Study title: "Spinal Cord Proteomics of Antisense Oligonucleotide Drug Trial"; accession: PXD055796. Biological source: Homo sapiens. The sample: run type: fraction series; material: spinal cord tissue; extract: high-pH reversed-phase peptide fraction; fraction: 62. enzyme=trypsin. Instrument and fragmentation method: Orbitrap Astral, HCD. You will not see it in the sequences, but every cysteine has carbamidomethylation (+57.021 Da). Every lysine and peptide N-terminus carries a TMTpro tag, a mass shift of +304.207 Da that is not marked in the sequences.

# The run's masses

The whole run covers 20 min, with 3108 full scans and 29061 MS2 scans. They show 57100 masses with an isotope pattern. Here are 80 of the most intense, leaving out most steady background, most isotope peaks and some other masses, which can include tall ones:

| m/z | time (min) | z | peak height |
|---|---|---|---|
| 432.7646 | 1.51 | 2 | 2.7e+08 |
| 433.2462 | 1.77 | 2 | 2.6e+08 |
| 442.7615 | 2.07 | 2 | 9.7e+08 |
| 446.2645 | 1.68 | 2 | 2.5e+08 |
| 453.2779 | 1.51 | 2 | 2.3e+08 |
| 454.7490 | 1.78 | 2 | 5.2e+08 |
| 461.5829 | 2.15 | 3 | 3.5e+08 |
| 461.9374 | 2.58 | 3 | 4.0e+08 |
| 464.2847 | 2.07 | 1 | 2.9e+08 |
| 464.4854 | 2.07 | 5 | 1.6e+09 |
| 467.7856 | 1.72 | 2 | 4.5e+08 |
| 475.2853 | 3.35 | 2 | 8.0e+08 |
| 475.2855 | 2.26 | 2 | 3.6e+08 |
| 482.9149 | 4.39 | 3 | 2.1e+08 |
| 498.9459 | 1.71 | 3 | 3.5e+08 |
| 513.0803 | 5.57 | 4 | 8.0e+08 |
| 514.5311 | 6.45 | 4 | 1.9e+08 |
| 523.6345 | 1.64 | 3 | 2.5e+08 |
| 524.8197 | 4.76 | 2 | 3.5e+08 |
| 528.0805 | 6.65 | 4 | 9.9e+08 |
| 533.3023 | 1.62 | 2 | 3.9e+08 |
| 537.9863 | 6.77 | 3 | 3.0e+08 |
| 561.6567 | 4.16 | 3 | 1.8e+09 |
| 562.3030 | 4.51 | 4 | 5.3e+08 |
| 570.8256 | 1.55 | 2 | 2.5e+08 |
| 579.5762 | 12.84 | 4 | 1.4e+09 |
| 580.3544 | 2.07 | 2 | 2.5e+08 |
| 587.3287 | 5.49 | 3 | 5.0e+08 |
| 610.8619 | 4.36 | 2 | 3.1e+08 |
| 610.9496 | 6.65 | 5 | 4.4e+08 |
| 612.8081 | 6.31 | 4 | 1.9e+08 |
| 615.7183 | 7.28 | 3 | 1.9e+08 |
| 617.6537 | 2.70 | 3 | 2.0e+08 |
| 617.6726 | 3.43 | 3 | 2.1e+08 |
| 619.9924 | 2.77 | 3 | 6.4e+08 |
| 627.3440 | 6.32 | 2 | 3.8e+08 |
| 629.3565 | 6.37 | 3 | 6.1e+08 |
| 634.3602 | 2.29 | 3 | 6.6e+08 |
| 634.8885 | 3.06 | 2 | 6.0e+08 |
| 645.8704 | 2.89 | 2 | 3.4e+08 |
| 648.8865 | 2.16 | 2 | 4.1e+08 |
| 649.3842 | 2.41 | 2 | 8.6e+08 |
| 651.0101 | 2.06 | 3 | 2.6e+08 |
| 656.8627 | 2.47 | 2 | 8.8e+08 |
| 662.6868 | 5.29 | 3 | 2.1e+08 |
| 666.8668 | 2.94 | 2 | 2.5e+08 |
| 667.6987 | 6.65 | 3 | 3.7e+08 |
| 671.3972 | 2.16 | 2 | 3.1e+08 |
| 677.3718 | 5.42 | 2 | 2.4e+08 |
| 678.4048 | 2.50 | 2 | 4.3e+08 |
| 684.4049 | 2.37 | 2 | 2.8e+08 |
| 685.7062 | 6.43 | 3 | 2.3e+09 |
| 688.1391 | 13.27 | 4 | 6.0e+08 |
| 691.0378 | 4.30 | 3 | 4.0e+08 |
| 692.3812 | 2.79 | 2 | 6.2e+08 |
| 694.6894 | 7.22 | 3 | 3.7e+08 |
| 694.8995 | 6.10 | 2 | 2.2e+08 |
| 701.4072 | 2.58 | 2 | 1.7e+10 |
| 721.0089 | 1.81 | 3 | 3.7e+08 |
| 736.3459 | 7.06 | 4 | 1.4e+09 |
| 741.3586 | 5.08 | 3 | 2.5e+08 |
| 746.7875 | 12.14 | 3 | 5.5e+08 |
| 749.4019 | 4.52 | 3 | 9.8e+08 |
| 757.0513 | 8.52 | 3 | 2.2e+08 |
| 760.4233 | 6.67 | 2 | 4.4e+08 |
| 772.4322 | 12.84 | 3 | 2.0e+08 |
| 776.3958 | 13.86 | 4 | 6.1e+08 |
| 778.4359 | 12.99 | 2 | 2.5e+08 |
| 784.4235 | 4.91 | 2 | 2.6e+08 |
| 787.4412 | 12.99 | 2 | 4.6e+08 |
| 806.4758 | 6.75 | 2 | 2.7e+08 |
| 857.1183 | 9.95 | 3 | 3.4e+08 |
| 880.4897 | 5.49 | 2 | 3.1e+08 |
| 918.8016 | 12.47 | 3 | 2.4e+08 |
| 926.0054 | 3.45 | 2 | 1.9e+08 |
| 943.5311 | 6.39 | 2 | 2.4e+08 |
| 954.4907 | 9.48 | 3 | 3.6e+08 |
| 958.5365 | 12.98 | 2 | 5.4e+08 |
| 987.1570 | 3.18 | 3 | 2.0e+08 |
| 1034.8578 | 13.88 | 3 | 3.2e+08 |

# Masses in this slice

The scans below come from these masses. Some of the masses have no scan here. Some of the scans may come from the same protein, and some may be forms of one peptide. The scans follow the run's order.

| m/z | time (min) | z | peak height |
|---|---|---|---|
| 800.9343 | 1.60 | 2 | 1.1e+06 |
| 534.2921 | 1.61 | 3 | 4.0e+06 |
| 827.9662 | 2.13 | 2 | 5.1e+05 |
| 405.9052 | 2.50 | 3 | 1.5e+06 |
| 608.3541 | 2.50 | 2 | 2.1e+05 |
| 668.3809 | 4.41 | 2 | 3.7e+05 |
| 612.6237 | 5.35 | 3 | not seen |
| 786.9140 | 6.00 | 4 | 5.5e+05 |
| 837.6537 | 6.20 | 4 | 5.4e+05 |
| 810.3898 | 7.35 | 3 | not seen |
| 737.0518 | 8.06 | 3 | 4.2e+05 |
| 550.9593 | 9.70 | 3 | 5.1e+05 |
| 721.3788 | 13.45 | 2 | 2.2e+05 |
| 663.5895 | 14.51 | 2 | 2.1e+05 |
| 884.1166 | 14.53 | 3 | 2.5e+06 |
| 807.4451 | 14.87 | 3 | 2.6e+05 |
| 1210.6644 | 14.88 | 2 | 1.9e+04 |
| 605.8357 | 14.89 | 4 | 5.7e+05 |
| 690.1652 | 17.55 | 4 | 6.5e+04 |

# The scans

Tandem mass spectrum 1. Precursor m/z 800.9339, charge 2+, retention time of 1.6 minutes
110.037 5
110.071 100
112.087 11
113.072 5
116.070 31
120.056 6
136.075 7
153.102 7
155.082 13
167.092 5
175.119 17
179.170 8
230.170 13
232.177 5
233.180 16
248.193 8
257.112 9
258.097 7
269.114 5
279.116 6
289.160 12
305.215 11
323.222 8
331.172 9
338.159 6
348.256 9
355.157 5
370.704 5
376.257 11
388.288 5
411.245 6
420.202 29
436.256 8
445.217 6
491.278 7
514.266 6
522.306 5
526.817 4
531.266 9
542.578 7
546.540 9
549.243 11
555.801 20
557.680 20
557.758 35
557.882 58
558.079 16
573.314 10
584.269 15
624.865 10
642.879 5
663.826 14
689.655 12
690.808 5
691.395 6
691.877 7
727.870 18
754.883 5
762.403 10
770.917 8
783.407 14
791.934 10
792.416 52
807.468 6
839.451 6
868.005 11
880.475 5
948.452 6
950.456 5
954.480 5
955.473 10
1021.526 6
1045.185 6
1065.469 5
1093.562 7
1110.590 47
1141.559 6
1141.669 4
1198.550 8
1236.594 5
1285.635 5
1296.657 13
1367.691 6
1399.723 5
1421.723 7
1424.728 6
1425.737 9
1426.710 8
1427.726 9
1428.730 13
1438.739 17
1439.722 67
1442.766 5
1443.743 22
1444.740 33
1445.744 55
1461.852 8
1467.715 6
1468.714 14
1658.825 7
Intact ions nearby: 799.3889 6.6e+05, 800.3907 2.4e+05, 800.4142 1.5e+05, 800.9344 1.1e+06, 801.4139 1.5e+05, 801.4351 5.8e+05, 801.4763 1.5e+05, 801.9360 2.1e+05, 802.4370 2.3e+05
Labelled peaks: precursor-NH3^2+ = 792.416, y6 = 1110.590, y3 = 420.202, y6^2+ = 555.801, y1 = 175.119, y2 = 289.160, imm(R-NH3) = 112.087, intact tag = 305.215, y4 = 549.243, b1 = 376.257, precursor-H2O^2+ = 791.934, a1 = 348.256, y6-NH3 = 1093.562, b2 = 491.278, b4^2+ = 526.817
Best candidate: ADKEEMNR (98%)
From: V-type proton ATPase subunit C 1 (ATP6V1C1, P21283)

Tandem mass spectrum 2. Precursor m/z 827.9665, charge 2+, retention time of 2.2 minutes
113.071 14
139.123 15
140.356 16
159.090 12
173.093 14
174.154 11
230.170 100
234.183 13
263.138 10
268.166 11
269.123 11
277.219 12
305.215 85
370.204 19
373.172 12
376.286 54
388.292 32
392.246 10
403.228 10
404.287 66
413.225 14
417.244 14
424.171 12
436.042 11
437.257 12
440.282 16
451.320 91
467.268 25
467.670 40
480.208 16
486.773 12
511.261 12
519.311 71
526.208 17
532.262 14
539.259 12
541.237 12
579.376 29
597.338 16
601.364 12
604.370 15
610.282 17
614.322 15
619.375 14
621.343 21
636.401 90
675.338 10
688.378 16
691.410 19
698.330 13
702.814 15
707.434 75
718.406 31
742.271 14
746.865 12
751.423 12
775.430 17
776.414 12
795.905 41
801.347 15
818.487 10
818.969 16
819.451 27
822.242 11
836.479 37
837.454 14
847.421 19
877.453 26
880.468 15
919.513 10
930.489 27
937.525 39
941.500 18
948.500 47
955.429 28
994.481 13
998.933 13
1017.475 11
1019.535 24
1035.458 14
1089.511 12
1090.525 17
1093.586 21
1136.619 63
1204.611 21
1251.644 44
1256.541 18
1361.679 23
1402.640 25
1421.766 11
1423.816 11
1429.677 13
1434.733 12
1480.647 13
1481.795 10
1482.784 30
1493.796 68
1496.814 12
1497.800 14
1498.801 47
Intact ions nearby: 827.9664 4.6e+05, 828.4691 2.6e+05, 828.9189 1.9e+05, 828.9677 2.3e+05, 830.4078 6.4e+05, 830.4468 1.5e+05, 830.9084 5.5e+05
Labelled peaks: y1 = 451.320, y3 = 636.401, intact tag = 305.215, y4 = 707.434, b2 = 519.311, b1 = 404.287, y8 = 1136.619, a1 = 376.286, b6 = 948.500, y9 = 1251.644, y6 = 937.525, y5 = 836.479, b4 = 718.406, y2 = 579.376, b6-H2O = 930.489, b5 = 819.451, b7 = 1019.535, b9 = 1204.611, precursor-H2O^2+ = 818.969, a3 = 619.375, int(ATEA) = 373.172, y6-H2O = 919.513
Best candidate: VDQATEAGQK (99%)
From: Adipogenesis regulatory factor (ADIRF, Q15847)

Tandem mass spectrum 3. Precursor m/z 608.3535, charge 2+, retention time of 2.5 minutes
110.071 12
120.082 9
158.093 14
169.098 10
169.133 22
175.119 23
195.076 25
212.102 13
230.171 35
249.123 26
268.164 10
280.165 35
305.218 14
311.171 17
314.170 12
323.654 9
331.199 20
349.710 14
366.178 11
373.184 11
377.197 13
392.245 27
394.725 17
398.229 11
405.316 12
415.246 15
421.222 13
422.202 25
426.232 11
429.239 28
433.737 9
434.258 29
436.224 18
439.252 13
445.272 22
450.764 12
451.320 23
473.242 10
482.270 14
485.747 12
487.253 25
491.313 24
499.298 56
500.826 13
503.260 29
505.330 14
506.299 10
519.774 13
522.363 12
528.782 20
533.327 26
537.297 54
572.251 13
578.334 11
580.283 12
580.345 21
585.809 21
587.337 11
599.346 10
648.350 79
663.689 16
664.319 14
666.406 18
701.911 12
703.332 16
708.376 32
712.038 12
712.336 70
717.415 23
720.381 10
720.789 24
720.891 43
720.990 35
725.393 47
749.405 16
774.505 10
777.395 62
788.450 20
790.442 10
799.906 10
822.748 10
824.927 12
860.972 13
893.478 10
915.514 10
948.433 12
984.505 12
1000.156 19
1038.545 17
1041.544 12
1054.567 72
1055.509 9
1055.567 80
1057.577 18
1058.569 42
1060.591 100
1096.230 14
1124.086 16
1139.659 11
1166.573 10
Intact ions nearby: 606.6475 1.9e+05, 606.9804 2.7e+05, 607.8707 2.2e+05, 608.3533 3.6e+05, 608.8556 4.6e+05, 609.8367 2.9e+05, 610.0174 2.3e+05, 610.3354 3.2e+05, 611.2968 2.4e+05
Labelled peaks: y5 = 499.298, y7 = 725.393, b1 = 392.245, b2 = 491.313, y1 = 175.119, b4 = 717.415, b5 = 788.450, y1-NH3 = 158.093, y5-NH3 = 482.270, precursor-H2O^2+ = 599.346
Best candidate: SVPEAPVGR (90%)
From: Immunoglobulin superfamily member 8 (IGSF8, Q969P0)

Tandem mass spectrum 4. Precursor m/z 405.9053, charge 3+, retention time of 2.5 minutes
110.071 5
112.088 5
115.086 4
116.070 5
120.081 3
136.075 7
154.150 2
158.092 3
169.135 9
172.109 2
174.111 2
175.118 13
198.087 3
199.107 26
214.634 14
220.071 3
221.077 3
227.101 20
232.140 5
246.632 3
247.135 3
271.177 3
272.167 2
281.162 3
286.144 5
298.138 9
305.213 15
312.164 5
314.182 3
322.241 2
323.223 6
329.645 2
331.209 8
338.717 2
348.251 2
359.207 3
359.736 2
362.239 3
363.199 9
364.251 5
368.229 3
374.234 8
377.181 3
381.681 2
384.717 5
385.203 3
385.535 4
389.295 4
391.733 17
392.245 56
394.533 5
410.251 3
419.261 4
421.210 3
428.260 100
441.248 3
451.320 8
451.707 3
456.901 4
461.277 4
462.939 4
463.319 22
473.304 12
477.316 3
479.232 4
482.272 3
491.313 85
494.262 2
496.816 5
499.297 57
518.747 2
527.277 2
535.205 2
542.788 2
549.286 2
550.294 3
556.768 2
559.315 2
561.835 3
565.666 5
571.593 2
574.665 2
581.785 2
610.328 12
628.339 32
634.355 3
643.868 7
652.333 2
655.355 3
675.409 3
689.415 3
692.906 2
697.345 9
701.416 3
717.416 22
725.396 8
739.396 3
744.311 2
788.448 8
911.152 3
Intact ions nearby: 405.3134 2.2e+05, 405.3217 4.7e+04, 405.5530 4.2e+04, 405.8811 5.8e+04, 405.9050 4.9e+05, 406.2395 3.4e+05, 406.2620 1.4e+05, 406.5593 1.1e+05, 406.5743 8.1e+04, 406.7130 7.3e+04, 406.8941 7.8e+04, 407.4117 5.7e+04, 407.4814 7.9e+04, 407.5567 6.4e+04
The same neutral mass as scan 3, at another charge and at about the same time. Recurring here: scan 3's b1, b2, b5, y1, y5 and y7.
Labelled peaks: y4 = 428.260, b2 = 491.313, y5 = 499.297, b1 = 392.245, y6 = 628.339, int(PE-CO) = 199.107, a2 = 463.319, int(PE) = 227.101, intact tag = 305.213, y4^2+ = 214.634, y1 = 175.118, y6-H2O = 610.328, b2-H2O = 473.304, y7^2+ = 363.199, int(PEA) = 298.138, y7 = 725.396, y3 = 331.209, b5 = 788.448, y2 = 232.140, a1 = 364.251, imm(R-NH3) = 112.088, y1-NH3 = 158.092, y4-H2O = 410.251, y5-NH3 = 482.272, y3-NH3 = 314.182, int(PEAPV) = 494.262
Best candidate: SVPEAPVGR (99%)
From: Immunoglobulin superfamily member 8 (IGSF8, Q969P0)

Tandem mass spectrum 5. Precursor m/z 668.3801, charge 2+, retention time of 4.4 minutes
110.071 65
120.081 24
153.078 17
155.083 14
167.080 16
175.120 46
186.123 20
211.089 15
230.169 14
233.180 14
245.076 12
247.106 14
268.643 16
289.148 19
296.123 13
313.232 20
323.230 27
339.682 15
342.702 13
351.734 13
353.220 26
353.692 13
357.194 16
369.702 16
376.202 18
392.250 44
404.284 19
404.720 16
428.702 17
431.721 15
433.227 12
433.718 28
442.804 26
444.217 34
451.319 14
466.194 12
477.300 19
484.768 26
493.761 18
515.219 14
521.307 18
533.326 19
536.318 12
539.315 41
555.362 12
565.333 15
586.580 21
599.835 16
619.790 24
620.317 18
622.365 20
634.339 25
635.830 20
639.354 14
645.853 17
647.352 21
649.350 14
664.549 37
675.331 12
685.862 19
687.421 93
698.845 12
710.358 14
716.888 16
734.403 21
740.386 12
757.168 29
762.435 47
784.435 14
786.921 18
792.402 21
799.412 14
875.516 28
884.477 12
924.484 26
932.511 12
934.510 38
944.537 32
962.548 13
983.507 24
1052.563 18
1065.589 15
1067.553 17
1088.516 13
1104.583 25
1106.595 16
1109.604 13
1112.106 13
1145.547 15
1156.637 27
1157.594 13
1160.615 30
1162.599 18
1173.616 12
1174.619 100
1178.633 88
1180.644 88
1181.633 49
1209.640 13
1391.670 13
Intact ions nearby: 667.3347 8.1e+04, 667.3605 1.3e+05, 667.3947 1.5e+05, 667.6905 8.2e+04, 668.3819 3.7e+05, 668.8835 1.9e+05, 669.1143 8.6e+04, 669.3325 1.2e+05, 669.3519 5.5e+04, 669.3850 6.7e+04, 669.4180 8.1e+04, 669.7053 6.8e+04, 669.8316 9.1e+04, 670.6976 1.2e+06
Labelled peaks: y6 = 687.421, b5 = 762.435, y1 = 175.120, b1 = 392.250, y4-NH3 = 444.217, b7-H2O = 944.537, b6 = 875.516, y3-NH3 = 357.194, b4 = 649.350, y7-H2O = 784.435, b7 = 962.548
Best candidate: SAADLISQAR (70%)
From: Dihydropyrimidinase-related protein 3 (DPYSL3, Q14195), if the peptide is right

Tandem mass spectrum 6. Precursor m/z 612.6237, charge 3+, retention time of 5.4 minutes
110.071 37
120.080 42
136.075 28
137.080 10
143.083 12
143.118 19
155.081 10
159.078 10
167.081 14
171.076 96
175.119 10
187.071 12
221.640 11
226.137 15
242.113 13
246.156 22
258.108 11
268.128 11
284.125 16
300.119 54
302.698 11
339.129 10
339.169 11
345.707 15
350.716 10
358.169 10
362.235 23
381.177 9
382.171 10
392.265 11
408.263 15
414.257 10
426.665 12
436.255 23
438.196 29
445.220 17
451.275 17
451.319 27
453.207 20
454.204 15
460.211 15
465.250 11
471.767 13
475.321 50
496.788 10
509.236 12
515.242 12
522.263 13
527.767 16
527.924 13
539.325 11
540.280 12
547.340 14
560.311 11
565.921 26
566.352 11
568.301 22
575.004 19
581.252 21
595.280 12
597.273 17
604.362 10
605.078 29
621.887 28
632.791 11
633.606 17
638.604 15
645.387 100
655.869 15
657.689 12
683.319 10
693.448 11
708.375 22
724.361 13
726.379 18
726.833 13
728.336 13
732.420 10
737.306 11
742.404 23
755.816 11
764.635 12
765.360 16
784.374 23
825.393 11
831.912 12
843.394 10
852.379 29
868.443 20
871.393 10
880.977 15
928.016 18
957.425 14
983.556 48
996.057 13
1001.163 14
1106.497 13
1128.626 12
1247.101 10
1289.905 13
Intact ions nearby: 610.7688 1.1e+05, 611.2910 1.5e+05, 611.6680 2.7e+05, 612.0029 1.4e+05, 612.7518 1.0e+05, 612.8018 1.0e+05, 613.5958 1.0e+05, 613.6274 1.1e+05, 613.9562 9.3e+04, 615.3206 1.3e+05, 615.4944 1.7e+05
Labelled peaks: imm(F) = 120.080, y7 = 852.379, b1 = 436.255, b4 = 784.374, y2 = 246.156, a2 = 568.301, y6 = 765.360, a1 = 408.263, b3 = 683.319, y3-NH3 = 358.169, y1 = 175.119, b5 = 871.393
Best candidate: MCSTSISNFEEAR (90%)
From: Protein GUCD1 (GUCD1, Q96NT3)

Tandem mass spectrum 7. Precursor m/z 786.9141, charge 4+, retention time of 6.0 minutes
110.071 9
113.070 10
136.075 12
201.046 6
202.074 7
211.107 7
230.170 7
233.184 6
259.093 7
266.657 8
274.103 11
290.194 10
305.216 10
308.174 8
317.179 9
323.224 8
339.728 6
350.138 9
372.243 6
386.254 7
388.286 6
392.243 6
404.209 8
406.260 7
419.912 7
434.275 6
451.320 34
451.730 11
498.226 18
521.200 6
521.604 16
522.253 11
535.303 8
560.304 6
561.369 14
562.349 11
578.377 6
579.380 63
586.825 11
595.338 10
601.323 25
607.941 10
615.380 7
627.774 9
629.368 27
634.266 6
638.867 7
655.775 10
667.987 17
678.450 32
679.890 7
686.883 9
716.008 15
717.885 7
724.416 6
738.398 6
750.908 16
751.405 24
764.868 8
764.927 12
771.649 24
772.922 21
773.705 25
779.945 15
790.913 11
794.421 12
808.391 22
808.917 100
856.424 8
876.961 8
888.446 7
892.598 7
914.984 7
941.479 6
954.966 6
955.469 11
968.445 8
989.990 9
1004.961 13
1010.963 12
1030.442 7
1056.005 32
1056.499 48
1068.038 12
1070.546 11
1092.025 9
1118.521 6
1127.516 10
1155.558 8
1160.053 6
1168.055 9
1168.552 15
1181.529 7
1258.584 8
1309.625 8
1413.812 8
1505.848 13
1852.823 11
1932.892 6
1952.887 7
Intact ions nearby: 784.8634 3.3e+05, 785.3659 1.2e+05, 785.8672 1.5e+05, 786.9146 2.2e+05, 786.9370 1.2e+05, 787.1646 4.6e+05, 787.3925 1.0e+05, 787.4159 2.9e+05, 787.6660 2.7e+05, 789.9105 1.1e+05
Labelled peaks: b10^2+ = 808.917, y2 = 579.380, b14^2+ 13C = 1056.499, y1 = 451.320, y3 = 678.450, b14^2+ = 1056.005, b7^2+ = 629.368, b9^2+ = 751.405, b17-H2O^2+ = 1168.552, y2-H2O = 561.369, imm(Y) = 136.075, int(SDA) = 274.103, b12^2+ 13C = 955.469, y2-NH3 = 562.349, y2^2+ = 290.194, intact tag = 305.216, b13-NH3^2+ = 989.990, b1 = 406.260, b5 = 738.398, b12^2+ = 954.966, b16-NH3^2+ = 1118.521, y3^2+ = 339.728
Best candidate: TGSTSSKEDDYESDAATIVQK (99%)
From: E3 ubiquitin-protein ligase UBR4 (UBR4, Q5T4S7)

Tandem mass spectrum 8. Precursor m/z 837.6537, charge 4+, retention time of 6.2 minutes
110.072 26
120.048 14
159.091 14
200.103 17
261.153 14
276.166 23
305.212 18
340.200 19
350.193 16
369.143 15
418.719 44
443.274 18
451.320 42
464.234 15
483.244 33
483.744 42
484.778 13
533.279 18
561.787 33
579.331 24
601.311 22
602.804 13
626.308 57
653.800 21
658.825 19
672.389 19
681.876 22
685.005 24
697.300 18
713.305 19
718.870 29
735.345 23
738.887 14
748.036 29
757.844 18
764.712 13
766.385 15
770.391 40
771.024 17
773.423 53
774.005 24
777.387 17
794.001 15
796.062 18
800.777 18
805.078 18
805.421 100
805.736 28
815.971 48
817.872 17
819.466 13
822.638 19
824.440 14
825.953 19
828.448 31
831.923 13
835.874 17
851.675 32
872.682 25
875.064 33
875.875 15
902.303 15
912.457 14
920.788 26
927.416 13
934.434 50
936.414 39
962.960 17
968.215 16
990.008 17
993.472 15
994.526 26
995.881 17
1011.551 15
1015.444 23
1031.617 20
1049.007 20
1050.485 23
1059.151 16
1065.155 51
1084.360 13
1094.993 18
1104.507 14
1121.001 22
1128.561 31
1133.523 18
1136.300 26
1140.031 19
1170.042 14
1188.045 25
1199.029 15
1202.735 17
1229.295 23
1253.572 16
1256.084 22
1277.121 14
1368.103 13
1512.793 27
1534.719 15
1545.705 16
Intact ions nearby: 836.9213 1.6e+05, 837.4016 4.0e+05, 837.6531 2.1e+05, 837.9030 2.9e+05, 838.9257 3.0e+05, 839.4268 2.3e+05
Labelled peaks: y11-H2O^2+ = 815.971, y1 = 451.320, imm(H) = 110.072, intact tag = 305.212
Best candidate: EGNCSGCIQDCNRALELHPFSM(ox)K (25%) / NNMATITISNDEDAPTIEFEEAAYQ(deam)VR (5%)

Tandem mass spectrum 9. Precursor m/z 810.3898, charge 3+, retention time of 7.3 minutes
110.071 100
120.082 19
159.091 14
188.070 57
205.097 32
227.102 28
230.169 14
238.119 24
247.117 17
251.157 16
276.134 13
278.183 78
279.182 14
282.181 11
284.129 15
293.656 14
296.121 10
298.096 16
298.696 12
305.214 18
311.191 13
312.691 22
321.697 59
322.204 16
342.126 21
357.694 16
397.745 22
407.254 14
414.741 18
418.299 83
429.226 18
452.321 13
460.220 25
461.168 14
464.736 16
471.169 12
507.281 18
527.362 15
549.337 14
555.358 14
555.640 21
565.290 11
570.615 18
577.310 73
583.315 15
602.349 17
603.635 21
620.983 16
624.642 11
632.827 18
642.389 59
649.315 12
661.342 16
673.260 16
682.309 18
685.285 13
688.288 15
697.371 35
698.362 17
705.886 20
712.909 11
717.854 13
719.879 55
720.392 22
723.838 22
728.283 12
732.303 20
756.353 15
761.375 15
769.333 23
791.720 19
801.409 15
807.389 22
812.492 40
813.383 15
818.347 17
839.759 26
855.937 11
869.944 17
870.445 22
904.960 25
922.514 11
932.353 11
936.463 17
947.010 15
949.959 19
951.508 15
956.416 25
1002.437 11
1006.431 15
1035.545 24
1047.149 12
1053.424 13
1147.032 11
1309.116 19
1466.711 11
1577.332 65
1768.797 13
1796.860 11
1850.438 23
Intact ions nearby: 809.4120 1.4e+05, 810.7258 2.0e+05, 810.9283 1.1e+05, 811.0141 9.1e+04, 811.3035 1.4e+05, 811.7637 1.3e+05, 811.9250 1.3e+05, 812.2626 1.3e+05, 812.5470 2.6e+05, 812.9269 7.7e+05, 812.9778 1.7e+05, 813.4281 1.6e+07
Labelled peaks: imm(H) = 110.071, b1 = 418.299, b2^2+ = 278.183, b8^2+ = 577.310, b3 = 642.389, b3^2+ = 321.697, b11^2+ = 719.879, b5 = 812.492, y1 = 205.097, y4 = 460.220, b3-H2O^2+ = 312.691, b5-H2O^2+ = 397.745, b13^2+ 13C = 870.445, b14^2+ = 949.959, intact tag = 305.214, b9-H2O^2+ = 632.827, b13^2+ = 869.944, b10-H2O^2+ = 661.342, a2 = 527.362, b12^2+ = 801.409, y18^2+ = 1006.431, b2 = 555.358, imm(W) = 159.091, y2 = 276.134, int(PEDE) = 471.169
Best candidate: LHSLGPEDEGVYHCAPSAW (99%)
From: Immunoglobulin superfamily member 8 (IGSF8, Q969P0)

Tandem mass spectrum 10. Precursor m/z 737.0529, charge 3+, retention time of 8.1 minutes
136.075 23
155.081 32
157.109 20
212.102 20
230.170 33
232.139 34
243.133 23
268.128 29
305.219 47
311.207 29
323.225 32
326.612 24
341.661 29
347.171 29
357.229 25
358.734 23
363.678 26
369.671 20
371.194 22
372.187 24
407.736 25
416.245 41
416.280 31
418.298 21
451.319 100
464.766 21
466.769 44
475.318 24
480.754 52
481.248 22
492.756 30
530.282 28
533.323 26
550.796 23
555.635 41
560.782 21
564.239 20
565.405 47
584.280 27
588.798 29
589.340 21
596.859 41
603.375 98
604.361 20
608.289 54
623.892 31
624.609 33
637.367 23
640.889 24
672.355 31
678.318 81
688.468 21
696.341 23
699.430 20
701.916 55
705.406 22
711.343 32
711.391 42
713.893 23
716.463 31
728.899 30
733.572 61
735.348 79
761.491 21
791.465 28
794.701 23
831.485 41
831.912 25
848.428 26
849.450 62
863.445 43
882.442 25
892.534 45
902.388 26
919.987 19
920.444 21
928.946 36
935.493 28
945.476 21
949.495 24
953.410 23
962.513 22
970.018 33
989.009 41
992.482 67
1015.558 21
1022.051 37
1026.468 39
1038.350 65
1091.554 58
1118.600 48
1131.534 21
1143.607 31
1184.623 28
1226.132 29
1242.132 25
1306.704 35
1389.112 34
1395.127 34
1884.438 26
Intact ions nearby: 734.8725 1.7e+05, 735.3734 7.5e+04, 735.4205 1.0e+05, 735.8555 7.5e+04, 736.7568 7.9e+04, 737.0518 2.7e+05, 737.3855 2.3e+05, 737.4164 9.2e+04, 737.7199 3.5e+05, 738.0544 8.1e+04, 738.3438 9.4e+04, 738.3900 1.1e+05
Labelled peaks: b3 = 603.375, y6 = 678.318, y7 = 735.348, y10 = 992.482, y11 = 1091.554, b8 = 1118.600, b5 = 831.485, y2 = 232.139, b4 = 716.463, y8 = 848.428, b2 = 475.318, imm(Y) = 136.075, a4 = 688.468, y12-NH3 = 1131.534, y5-NH3 = 564.239, b4-NH3 = 699.430, int(GPG) = 212.102, y1-H2O = 157.109
Best candidate: VAQLDTEGVGSLGPGYEGR (99%)
From: Immunoglobulin superfamily member 8 (IGSF8, Q969P0)

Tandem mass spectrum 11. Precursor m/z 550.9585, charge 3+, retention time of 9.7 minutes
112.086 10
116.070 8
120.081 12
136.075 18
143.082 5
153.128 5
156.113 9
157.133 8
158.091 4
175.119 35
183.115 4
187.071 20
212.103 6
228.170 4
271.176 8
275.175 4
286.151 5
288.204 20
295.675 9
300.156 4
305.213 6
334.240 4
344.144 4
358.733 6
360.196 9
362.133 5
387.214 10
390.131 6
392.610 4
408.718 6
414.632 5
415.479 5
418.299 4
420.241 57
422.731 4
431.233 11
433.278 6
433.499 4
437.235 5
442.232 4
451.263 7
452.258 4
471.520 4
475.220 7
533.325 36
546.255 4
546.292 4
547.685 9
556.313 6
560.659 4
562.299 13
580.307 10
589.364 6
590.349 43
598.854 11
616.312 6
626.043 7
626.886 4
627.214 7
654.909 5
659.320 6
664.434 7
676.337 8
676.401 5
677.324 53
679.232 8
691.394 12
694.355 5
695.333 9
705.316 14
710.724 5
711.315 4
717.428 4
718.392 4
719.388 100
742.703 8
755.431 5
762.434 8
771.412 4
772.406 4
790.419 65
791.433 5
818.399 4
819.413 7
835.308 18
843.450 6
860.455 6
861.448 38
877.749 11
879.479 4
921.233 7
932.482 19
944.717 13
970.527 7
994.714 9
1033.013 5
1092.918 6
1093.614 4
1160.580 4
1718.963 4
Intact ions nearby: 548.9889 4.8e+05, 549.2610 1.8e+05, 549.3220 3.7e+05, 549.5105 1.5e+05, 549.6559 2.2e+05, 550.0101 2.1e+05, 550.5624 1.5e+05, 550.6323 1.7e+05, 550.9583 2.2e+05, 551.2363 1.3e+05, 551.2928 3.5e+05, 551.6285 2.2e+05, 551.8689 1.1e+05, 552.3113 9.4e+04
Labelled peaks: b4 = 719.388, b5 = 790.419, b1 = 420.241, y5 = 677.324, b3 = 590.349, b6 = 861.448, b2 = 533.325, y1 = 175.119, int(GE) = 187.071, y2 = 288.204, y8 = 932.482, imm(Y) = 136.075, y4-H2O = 562.299, a4 = 691.394, y7^2+ = 431.233, imm(R-NH3) = 112.086, y4 = 580.307, y2-NH3 = 271.176, a5 = 762.434, y3 = 451.263, y11^2+ = 616.312, intact tag = 305.213, y5-H2O = 659.320, int(N(-nh3)EY) = 390.131, b6-H2O = 843.450, int(AA) = 143.082, b5-H2O = 772.406, int(LGE) = 300.156, y1-NH3 = 158.091
Best candidate: DLGEAALN(-nh3)EYLR (65%)
From: Cytosolic 10-formyltetrahydrofolate dehydrogenase (ALDH1L1, O75891), if the peptide is right

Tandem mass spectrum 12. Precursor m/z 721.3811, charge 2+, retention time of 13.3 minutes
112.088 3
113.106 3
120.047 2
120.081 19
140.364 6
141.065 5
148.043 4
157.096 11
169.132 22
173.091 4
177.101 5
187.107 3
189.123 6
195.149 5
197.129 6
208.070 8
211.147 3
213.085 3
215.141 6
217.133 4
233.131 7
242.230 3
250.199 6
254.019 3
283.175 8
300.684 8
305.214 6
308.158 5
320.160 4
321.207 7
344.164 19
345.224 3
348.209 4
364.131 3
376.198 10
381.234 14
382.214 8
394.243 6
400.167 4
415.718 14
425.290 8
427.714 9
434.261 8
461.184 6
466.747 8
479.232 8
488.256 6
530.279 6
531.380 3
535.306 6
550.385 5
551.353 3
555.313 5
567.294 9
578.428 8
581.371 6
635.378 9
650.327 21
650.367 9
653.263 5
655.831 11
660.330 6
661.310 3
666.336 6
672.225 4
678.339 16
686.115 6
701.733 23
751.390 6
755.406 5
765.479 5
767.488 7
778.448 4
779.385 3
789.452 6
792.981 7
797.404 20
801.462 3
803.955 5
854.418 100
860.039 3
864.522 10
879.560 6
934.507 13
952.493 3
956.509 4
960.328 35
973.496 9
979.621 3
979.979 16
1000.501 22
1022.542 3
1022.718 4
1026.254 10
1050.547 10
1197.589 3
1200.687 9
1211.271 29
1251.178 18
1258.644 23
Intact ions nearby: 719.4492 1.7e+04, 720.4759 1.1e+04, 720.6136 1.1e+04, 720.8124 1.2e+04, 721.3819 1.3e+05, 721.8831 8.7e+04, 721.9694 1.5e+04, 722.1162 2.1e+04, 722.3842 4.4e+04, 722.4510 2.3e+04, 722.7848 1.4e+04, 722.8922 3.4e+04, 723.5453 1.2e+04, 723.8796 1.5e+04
Labelled peaks: b5 = 854.418, b3 = 650.327, b4 = 797.404, imm(F) = 120.081, int(PVM(ox)) = 344.164, b7 = 1050.547, b1 = 434.261, intact tag = 305.214, y6-CH4SO = 581.371, a2 = 535.306, b4-H2O = 779.385, b8 = 1197.589
Best candidate: EESFGPVM(ox)II (95%)
From: Cytosolic 10-formyltetrahydrofolate dehydrogenase (ALDH1L1, O75891)

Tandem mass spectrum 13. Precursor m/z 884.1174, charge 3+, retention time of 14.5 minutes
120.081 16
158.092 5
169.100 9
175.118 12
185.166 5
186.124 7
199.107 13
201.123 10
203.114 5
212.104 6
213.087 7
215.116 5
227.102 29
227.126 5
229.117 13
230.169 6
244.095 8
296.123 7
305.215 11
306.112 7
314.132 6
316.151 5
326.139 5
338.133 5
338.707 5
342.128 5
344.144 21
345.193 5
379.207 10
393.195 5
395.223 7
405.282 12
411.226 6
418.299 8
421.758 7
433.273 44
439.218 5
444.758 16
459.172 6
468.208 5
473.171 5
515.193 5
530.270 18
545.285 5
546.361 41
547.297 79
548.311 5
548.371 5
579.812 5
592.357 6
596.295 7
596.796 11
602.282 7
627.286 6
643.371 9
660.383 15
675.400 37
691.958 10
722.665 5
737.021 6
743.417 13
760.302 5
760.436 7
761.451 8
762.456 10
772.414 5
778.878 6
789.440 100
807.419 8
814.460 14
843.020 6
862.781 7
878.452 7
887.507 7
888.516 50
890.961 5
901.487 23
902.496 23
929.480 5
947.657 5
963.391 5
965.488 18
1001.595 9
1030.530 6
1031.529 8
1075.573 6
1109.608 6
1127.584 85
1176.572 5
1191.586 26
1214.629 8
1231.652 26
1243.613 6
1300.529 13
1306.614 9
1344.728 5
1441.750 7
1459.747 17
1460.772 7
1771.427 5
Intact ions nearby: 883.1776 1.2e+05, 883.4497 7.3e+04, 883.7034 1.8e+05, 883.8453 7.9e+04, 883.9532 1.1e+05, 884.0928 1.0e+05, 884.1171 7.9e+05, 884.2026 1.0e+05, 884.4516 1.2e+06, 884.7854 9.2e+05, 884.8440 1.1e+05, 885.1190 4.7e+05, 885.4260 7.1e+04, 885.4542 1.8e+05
Labelled peaks: b4 = 789.440, y11-CH4SO = 1127.584, y5 = 547.297, b5 = 888.516, b1 = 433.273, b2 = 546.361, b3 = 675.400, int(PE) = 227.102, b8 = 1231.652, y11 = 1191.586, y9-CH4SO 13C = 902.496, y9-CH4SO = 901.487, int(LDD) = 344.144, y5-NH3 = 530.270, y9 = 965.488, b10 = 1459.747, imm(F) = 120.081, y6 = 660.383, y8-CH4SO = 814.460, int(LD) = 229.117, int(PE-CO) = 199.107, y7-CH4SO = 743.417, a1 = 405.282, y1 = 175.118, intact tag = 305.215, int(LD-CO) = 201.123, y3 = 379.207, y12 = 1306.614, b6 = 1001.595, int(EN) = 244.095, a4 = 761.451, y7 = 807.419, b8-NH3 = 1214.629, y8 = 878.452, int(PES-H2O) = 296.123, b10-H2O = 1441.750, y11^2+ = 596.295, int(DP) = 213.087, precursor-CH4SO^3+ = 862.781, int(SAM(ox)) = 306.112, y10-CH4SO = 1030.530, int(DDLD) = 459.172, int(PES) = 314.132, b4-NH3 = 772.414, y1-NH3 = 158.092, b9 = 1344.728, int(DPE) = 342.128
Best candidate: QLENVLDDLDPESAM(ox)LPAGFR (99%)
From: Tropomodulin-2 (TMOD2, Q9NZR1)

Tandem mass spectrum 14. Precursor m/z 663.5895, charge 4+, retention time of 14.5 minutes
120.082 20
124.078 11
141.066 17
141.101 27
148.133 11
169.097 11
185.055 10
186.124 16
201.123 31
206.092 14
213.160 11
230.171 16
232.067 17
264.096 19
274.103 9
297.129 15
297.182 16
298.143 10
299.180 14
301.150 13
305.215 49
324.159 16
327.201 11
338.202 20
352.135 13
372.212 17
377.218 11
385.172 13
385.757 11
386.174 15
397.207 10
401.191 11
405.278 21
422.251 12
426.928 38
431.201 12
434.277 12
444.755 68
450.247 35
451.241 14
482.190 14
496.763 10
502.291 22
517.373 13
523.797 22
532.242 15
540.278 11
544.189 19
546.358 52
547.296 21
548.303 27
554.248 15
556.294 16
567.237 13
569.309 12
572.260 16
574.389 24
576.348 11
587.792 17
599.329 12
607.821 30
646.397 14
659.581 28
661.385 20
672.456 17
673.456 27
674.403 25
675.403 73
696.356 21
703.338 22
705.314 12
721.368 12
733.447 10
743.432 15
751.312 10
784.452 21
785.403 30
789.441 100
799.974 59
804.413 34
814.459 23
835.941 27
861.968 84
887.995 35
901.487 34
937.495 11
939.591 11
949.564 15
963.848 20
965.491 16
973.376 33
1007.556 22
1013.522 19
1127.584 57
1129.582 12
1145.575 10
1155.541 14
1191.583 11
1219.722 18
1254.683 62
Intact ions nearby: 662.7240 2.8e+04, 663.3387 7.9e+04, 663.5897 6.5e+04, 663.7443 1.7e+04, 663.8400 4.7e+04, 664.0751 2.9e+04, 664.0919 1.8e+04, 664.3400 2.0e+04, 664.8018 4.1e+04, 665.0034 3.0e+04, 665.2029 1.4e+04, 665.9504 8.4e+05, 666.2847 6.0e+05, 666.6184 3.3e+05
Labelled peaks: b4 = 789.441, b3 = 675.403, y11-CH4SO = 1127.584, b2 = 546.358, intact tag = 305.215, y4 = 450.247, y9-CH4SO = 901.487, y5 13C = 548.303, y8-CH4SO = 814.459, y5 = 547.296, a1 = 405.278, imm(F) = 120.082, y11-NH3^2+ = 587.792, y9 = 965.491, y11 = 1191.583
Best candidate: QLENVLDDLDPESAM(ox)LPAGFR via the M+1 peak (80%)
From: Tropomodulin-2 (TMOD2, Q9NZR1), if the peptide is right

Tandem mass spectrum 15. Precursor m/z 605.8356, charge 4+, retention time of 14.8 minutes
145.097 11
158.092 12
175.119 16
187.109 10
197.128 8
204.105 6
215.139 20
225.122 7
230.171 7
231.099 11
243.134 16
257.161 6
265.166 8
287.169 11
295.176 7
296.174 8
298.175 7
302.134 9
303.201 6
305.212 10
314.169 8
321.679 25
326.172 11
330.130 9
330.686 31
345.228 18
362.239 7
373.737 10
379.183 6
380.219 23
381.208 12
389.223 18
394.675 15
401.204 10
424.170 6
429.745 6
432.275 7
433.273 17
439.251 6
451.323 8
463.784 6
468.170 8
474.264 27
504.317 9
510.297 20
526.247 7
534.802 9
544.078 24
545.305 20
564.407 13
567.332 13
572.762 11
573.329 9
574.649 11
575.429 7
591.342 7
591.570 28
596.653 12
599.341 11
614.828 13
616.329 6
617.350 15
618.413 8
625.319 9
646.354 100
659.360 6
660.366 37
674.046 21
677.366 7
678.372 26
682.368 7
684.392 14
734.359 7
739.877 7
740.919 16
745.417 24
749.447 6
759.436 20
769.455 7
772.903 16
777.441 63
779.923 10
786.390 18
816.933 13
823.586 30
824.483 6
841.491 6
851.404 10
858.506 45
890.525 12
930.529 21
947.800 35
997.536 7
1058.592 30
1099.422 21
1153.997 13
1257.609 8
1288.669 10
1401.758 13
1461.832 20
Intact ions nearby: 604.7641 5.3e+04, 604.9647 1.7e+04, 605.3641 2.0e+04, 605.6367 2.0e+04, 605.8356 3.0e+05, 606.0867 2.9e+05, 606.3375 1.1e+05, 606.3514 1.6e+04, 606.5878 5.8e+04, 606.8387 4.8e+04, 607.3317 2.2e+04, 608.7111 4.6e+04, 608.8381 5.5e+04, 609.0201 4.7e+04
Labelled peaks: y6 = 646.354, b6 = 777.441, y8 = 858.506, b5-H2O = 660.366, y10 = 1058.592, y4 = 474.264, b5 = 678.372, y7 = 745.417, b6-H2O = 759.436, y5 = 545.305, y3 = 345.228, b2 = 433.273, y1 = 175.119, y13 = 1401.758, y1-NH3 = 158.092, b7 = 890.525, y12 = 1288.669, int(VTAE) = 401.204, intact tag = 305.212, b3 = 504.317, int(TEA) = 302.134, int(EAE) = 330.130, b4-H2O = 573.329, int(AEL) = 314.169, b4 = 591.342, b1 = 362.239, y2-NH3 = 257.161, a6 = 749.447, y8-NH3 = 841.491
Best candidate: GAASSVLELTEAELVTAEAVR (99%)
From: Cytosolic 10-formyltetrahydrofolate dehydrogenase (ALDH1L1, O75891)

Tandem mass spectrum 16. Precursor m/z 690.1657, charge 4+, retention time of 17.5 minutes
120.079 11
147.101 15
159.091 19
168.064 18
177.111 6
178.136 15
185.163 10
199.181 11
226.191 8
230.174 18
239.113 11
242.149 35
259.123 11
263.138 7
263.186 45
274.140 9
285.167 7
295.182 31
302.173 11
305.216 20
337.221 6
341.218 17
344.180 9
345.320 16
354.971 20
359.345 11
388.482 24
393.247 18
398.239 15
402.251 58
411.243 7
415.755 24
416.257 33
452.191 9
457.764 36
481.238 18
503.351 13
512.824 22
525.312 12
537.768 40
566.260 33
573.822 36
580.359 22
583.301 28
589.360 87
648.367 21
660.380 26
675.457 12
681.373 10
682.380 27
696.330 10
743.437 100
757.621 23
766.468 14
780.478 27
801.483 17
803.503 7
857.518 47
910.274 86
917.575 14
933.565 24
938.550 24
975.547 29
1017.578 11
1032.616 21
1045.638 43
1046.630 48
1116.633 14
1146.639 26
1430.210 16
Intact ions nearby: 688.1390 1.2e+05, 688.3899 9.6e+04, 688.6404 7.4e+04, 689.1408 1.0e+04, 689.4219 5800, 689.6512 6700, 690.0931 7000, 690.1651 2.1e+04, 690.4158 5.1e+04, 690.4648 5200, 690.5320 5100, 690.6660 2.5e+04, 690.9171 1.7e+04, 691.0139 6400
Labelled peaks: y10^2+ = 743.437, b3 = 589.360, b7 = 1045.638, y7^2+ = 573.822, y5-NH3^2+ = 457.764, y18^3+ = 780.478, y7 = 1146.639, y4^2+ = 415.755, y2 = 580.359, y6 = 1032.616, int(THLE) = 481.238, int(LVQ) = 341.218, int(LTE) = 344.180, b5 = 803.503
Best candidate: NIGLTELVQIIINTTHLEK (99%)
From: Exocyst complex component 6B (EXOC6B, Q9Y2D4)

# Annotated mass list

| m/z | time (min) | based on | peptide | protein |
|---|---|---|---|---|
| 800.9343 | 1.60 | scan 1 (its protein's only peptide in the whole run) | ADKEEMNR | ATP6V1C1 (rests on one peptide) |
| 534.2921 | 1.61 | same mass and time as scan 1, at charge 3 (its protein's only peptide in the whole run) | ADKEEMNR | ATP6V1C1 (rests on one peptide) |
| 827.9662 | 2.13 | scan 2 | VDQATEAGQK | ADIRF |
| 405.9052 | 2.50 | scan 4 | SVPEAPVGR | IGSF8 |
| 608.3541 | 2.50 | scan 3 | SVPEAPVGR | IGSF8 |
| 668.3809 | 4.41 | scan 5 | SAADLISQAR (uncertain) | DPYSL3, if the peptide is right |
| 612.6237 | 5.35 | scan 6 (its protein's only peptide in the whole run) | MCSTSISNFEEAR | GUCD1 (rests on one peptide) |
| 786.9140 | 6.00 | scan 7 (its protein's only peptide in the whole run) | TGSTSSKEDDYESDAATIVQK | UBR4 (rests on one peptide) |
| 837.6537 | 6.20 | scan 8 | EGNCSGCIQDCNRALELHPFSM(ox)K (only a guess) | - |
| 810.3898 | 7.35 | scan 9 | LHSLGPEDEGVYHCAPSAW | IGSF8 |
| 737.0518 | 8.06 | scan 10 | VAQLDTEGVGSLGPGYEGR | IGSF8 |
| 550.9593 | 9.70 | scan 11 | DLGEAALN(-nh3)EYLR (uncertain) | ALDH1L1, if the peptide is right |
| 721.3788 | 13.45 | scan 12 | EESFGPVM(ox)II | ALDH1L1 |
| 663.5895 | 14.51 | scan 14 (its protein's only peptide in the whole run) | QLENVLDDLDPESAM(ox)LPAGFR via the M+1 peak (uncertain) | TMOD2, if the peptide is right (rests on one peptide) |
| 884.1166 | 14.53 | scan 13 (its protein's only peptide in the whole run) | QLENVLDDLDPESAM(ox)LPAGFR | TMOD2 (rests on one peptide) |
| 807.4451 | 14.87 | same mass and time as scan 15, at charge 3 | GAASSVLELTEAELVTAEAVR | ALDH1L1 |
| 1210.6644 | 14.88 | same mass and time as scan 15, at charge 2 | GAASSVLELTEAELVTAEAVR | ALDH1L1 |
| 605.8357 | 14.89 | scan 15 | GAASSVLELTEAELVTAEAVR | ALDH1L1 |
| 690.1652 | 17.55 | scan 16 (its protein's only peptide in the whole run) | NIGLTELVQIIINTTHLEK | EXOC6B (rests on one peptide) |

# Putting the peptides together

- Scans 3, 4, 9 and 10: 3 peptides of Immunoglobulin superfamily member 8 (IGSF8, Q969P0). These scans cover residues 205-213, 359-377 and 531-549 of its 613 residues.
- Scans 12 and 15: 2 peptides of Cytosolic 10-formyltetrahydrofolate dehydrogenase (ALDH1L1, O75891). These scans cover residues 308-328 and 803-812 of its 902 residues. Scan 11 may belong here too.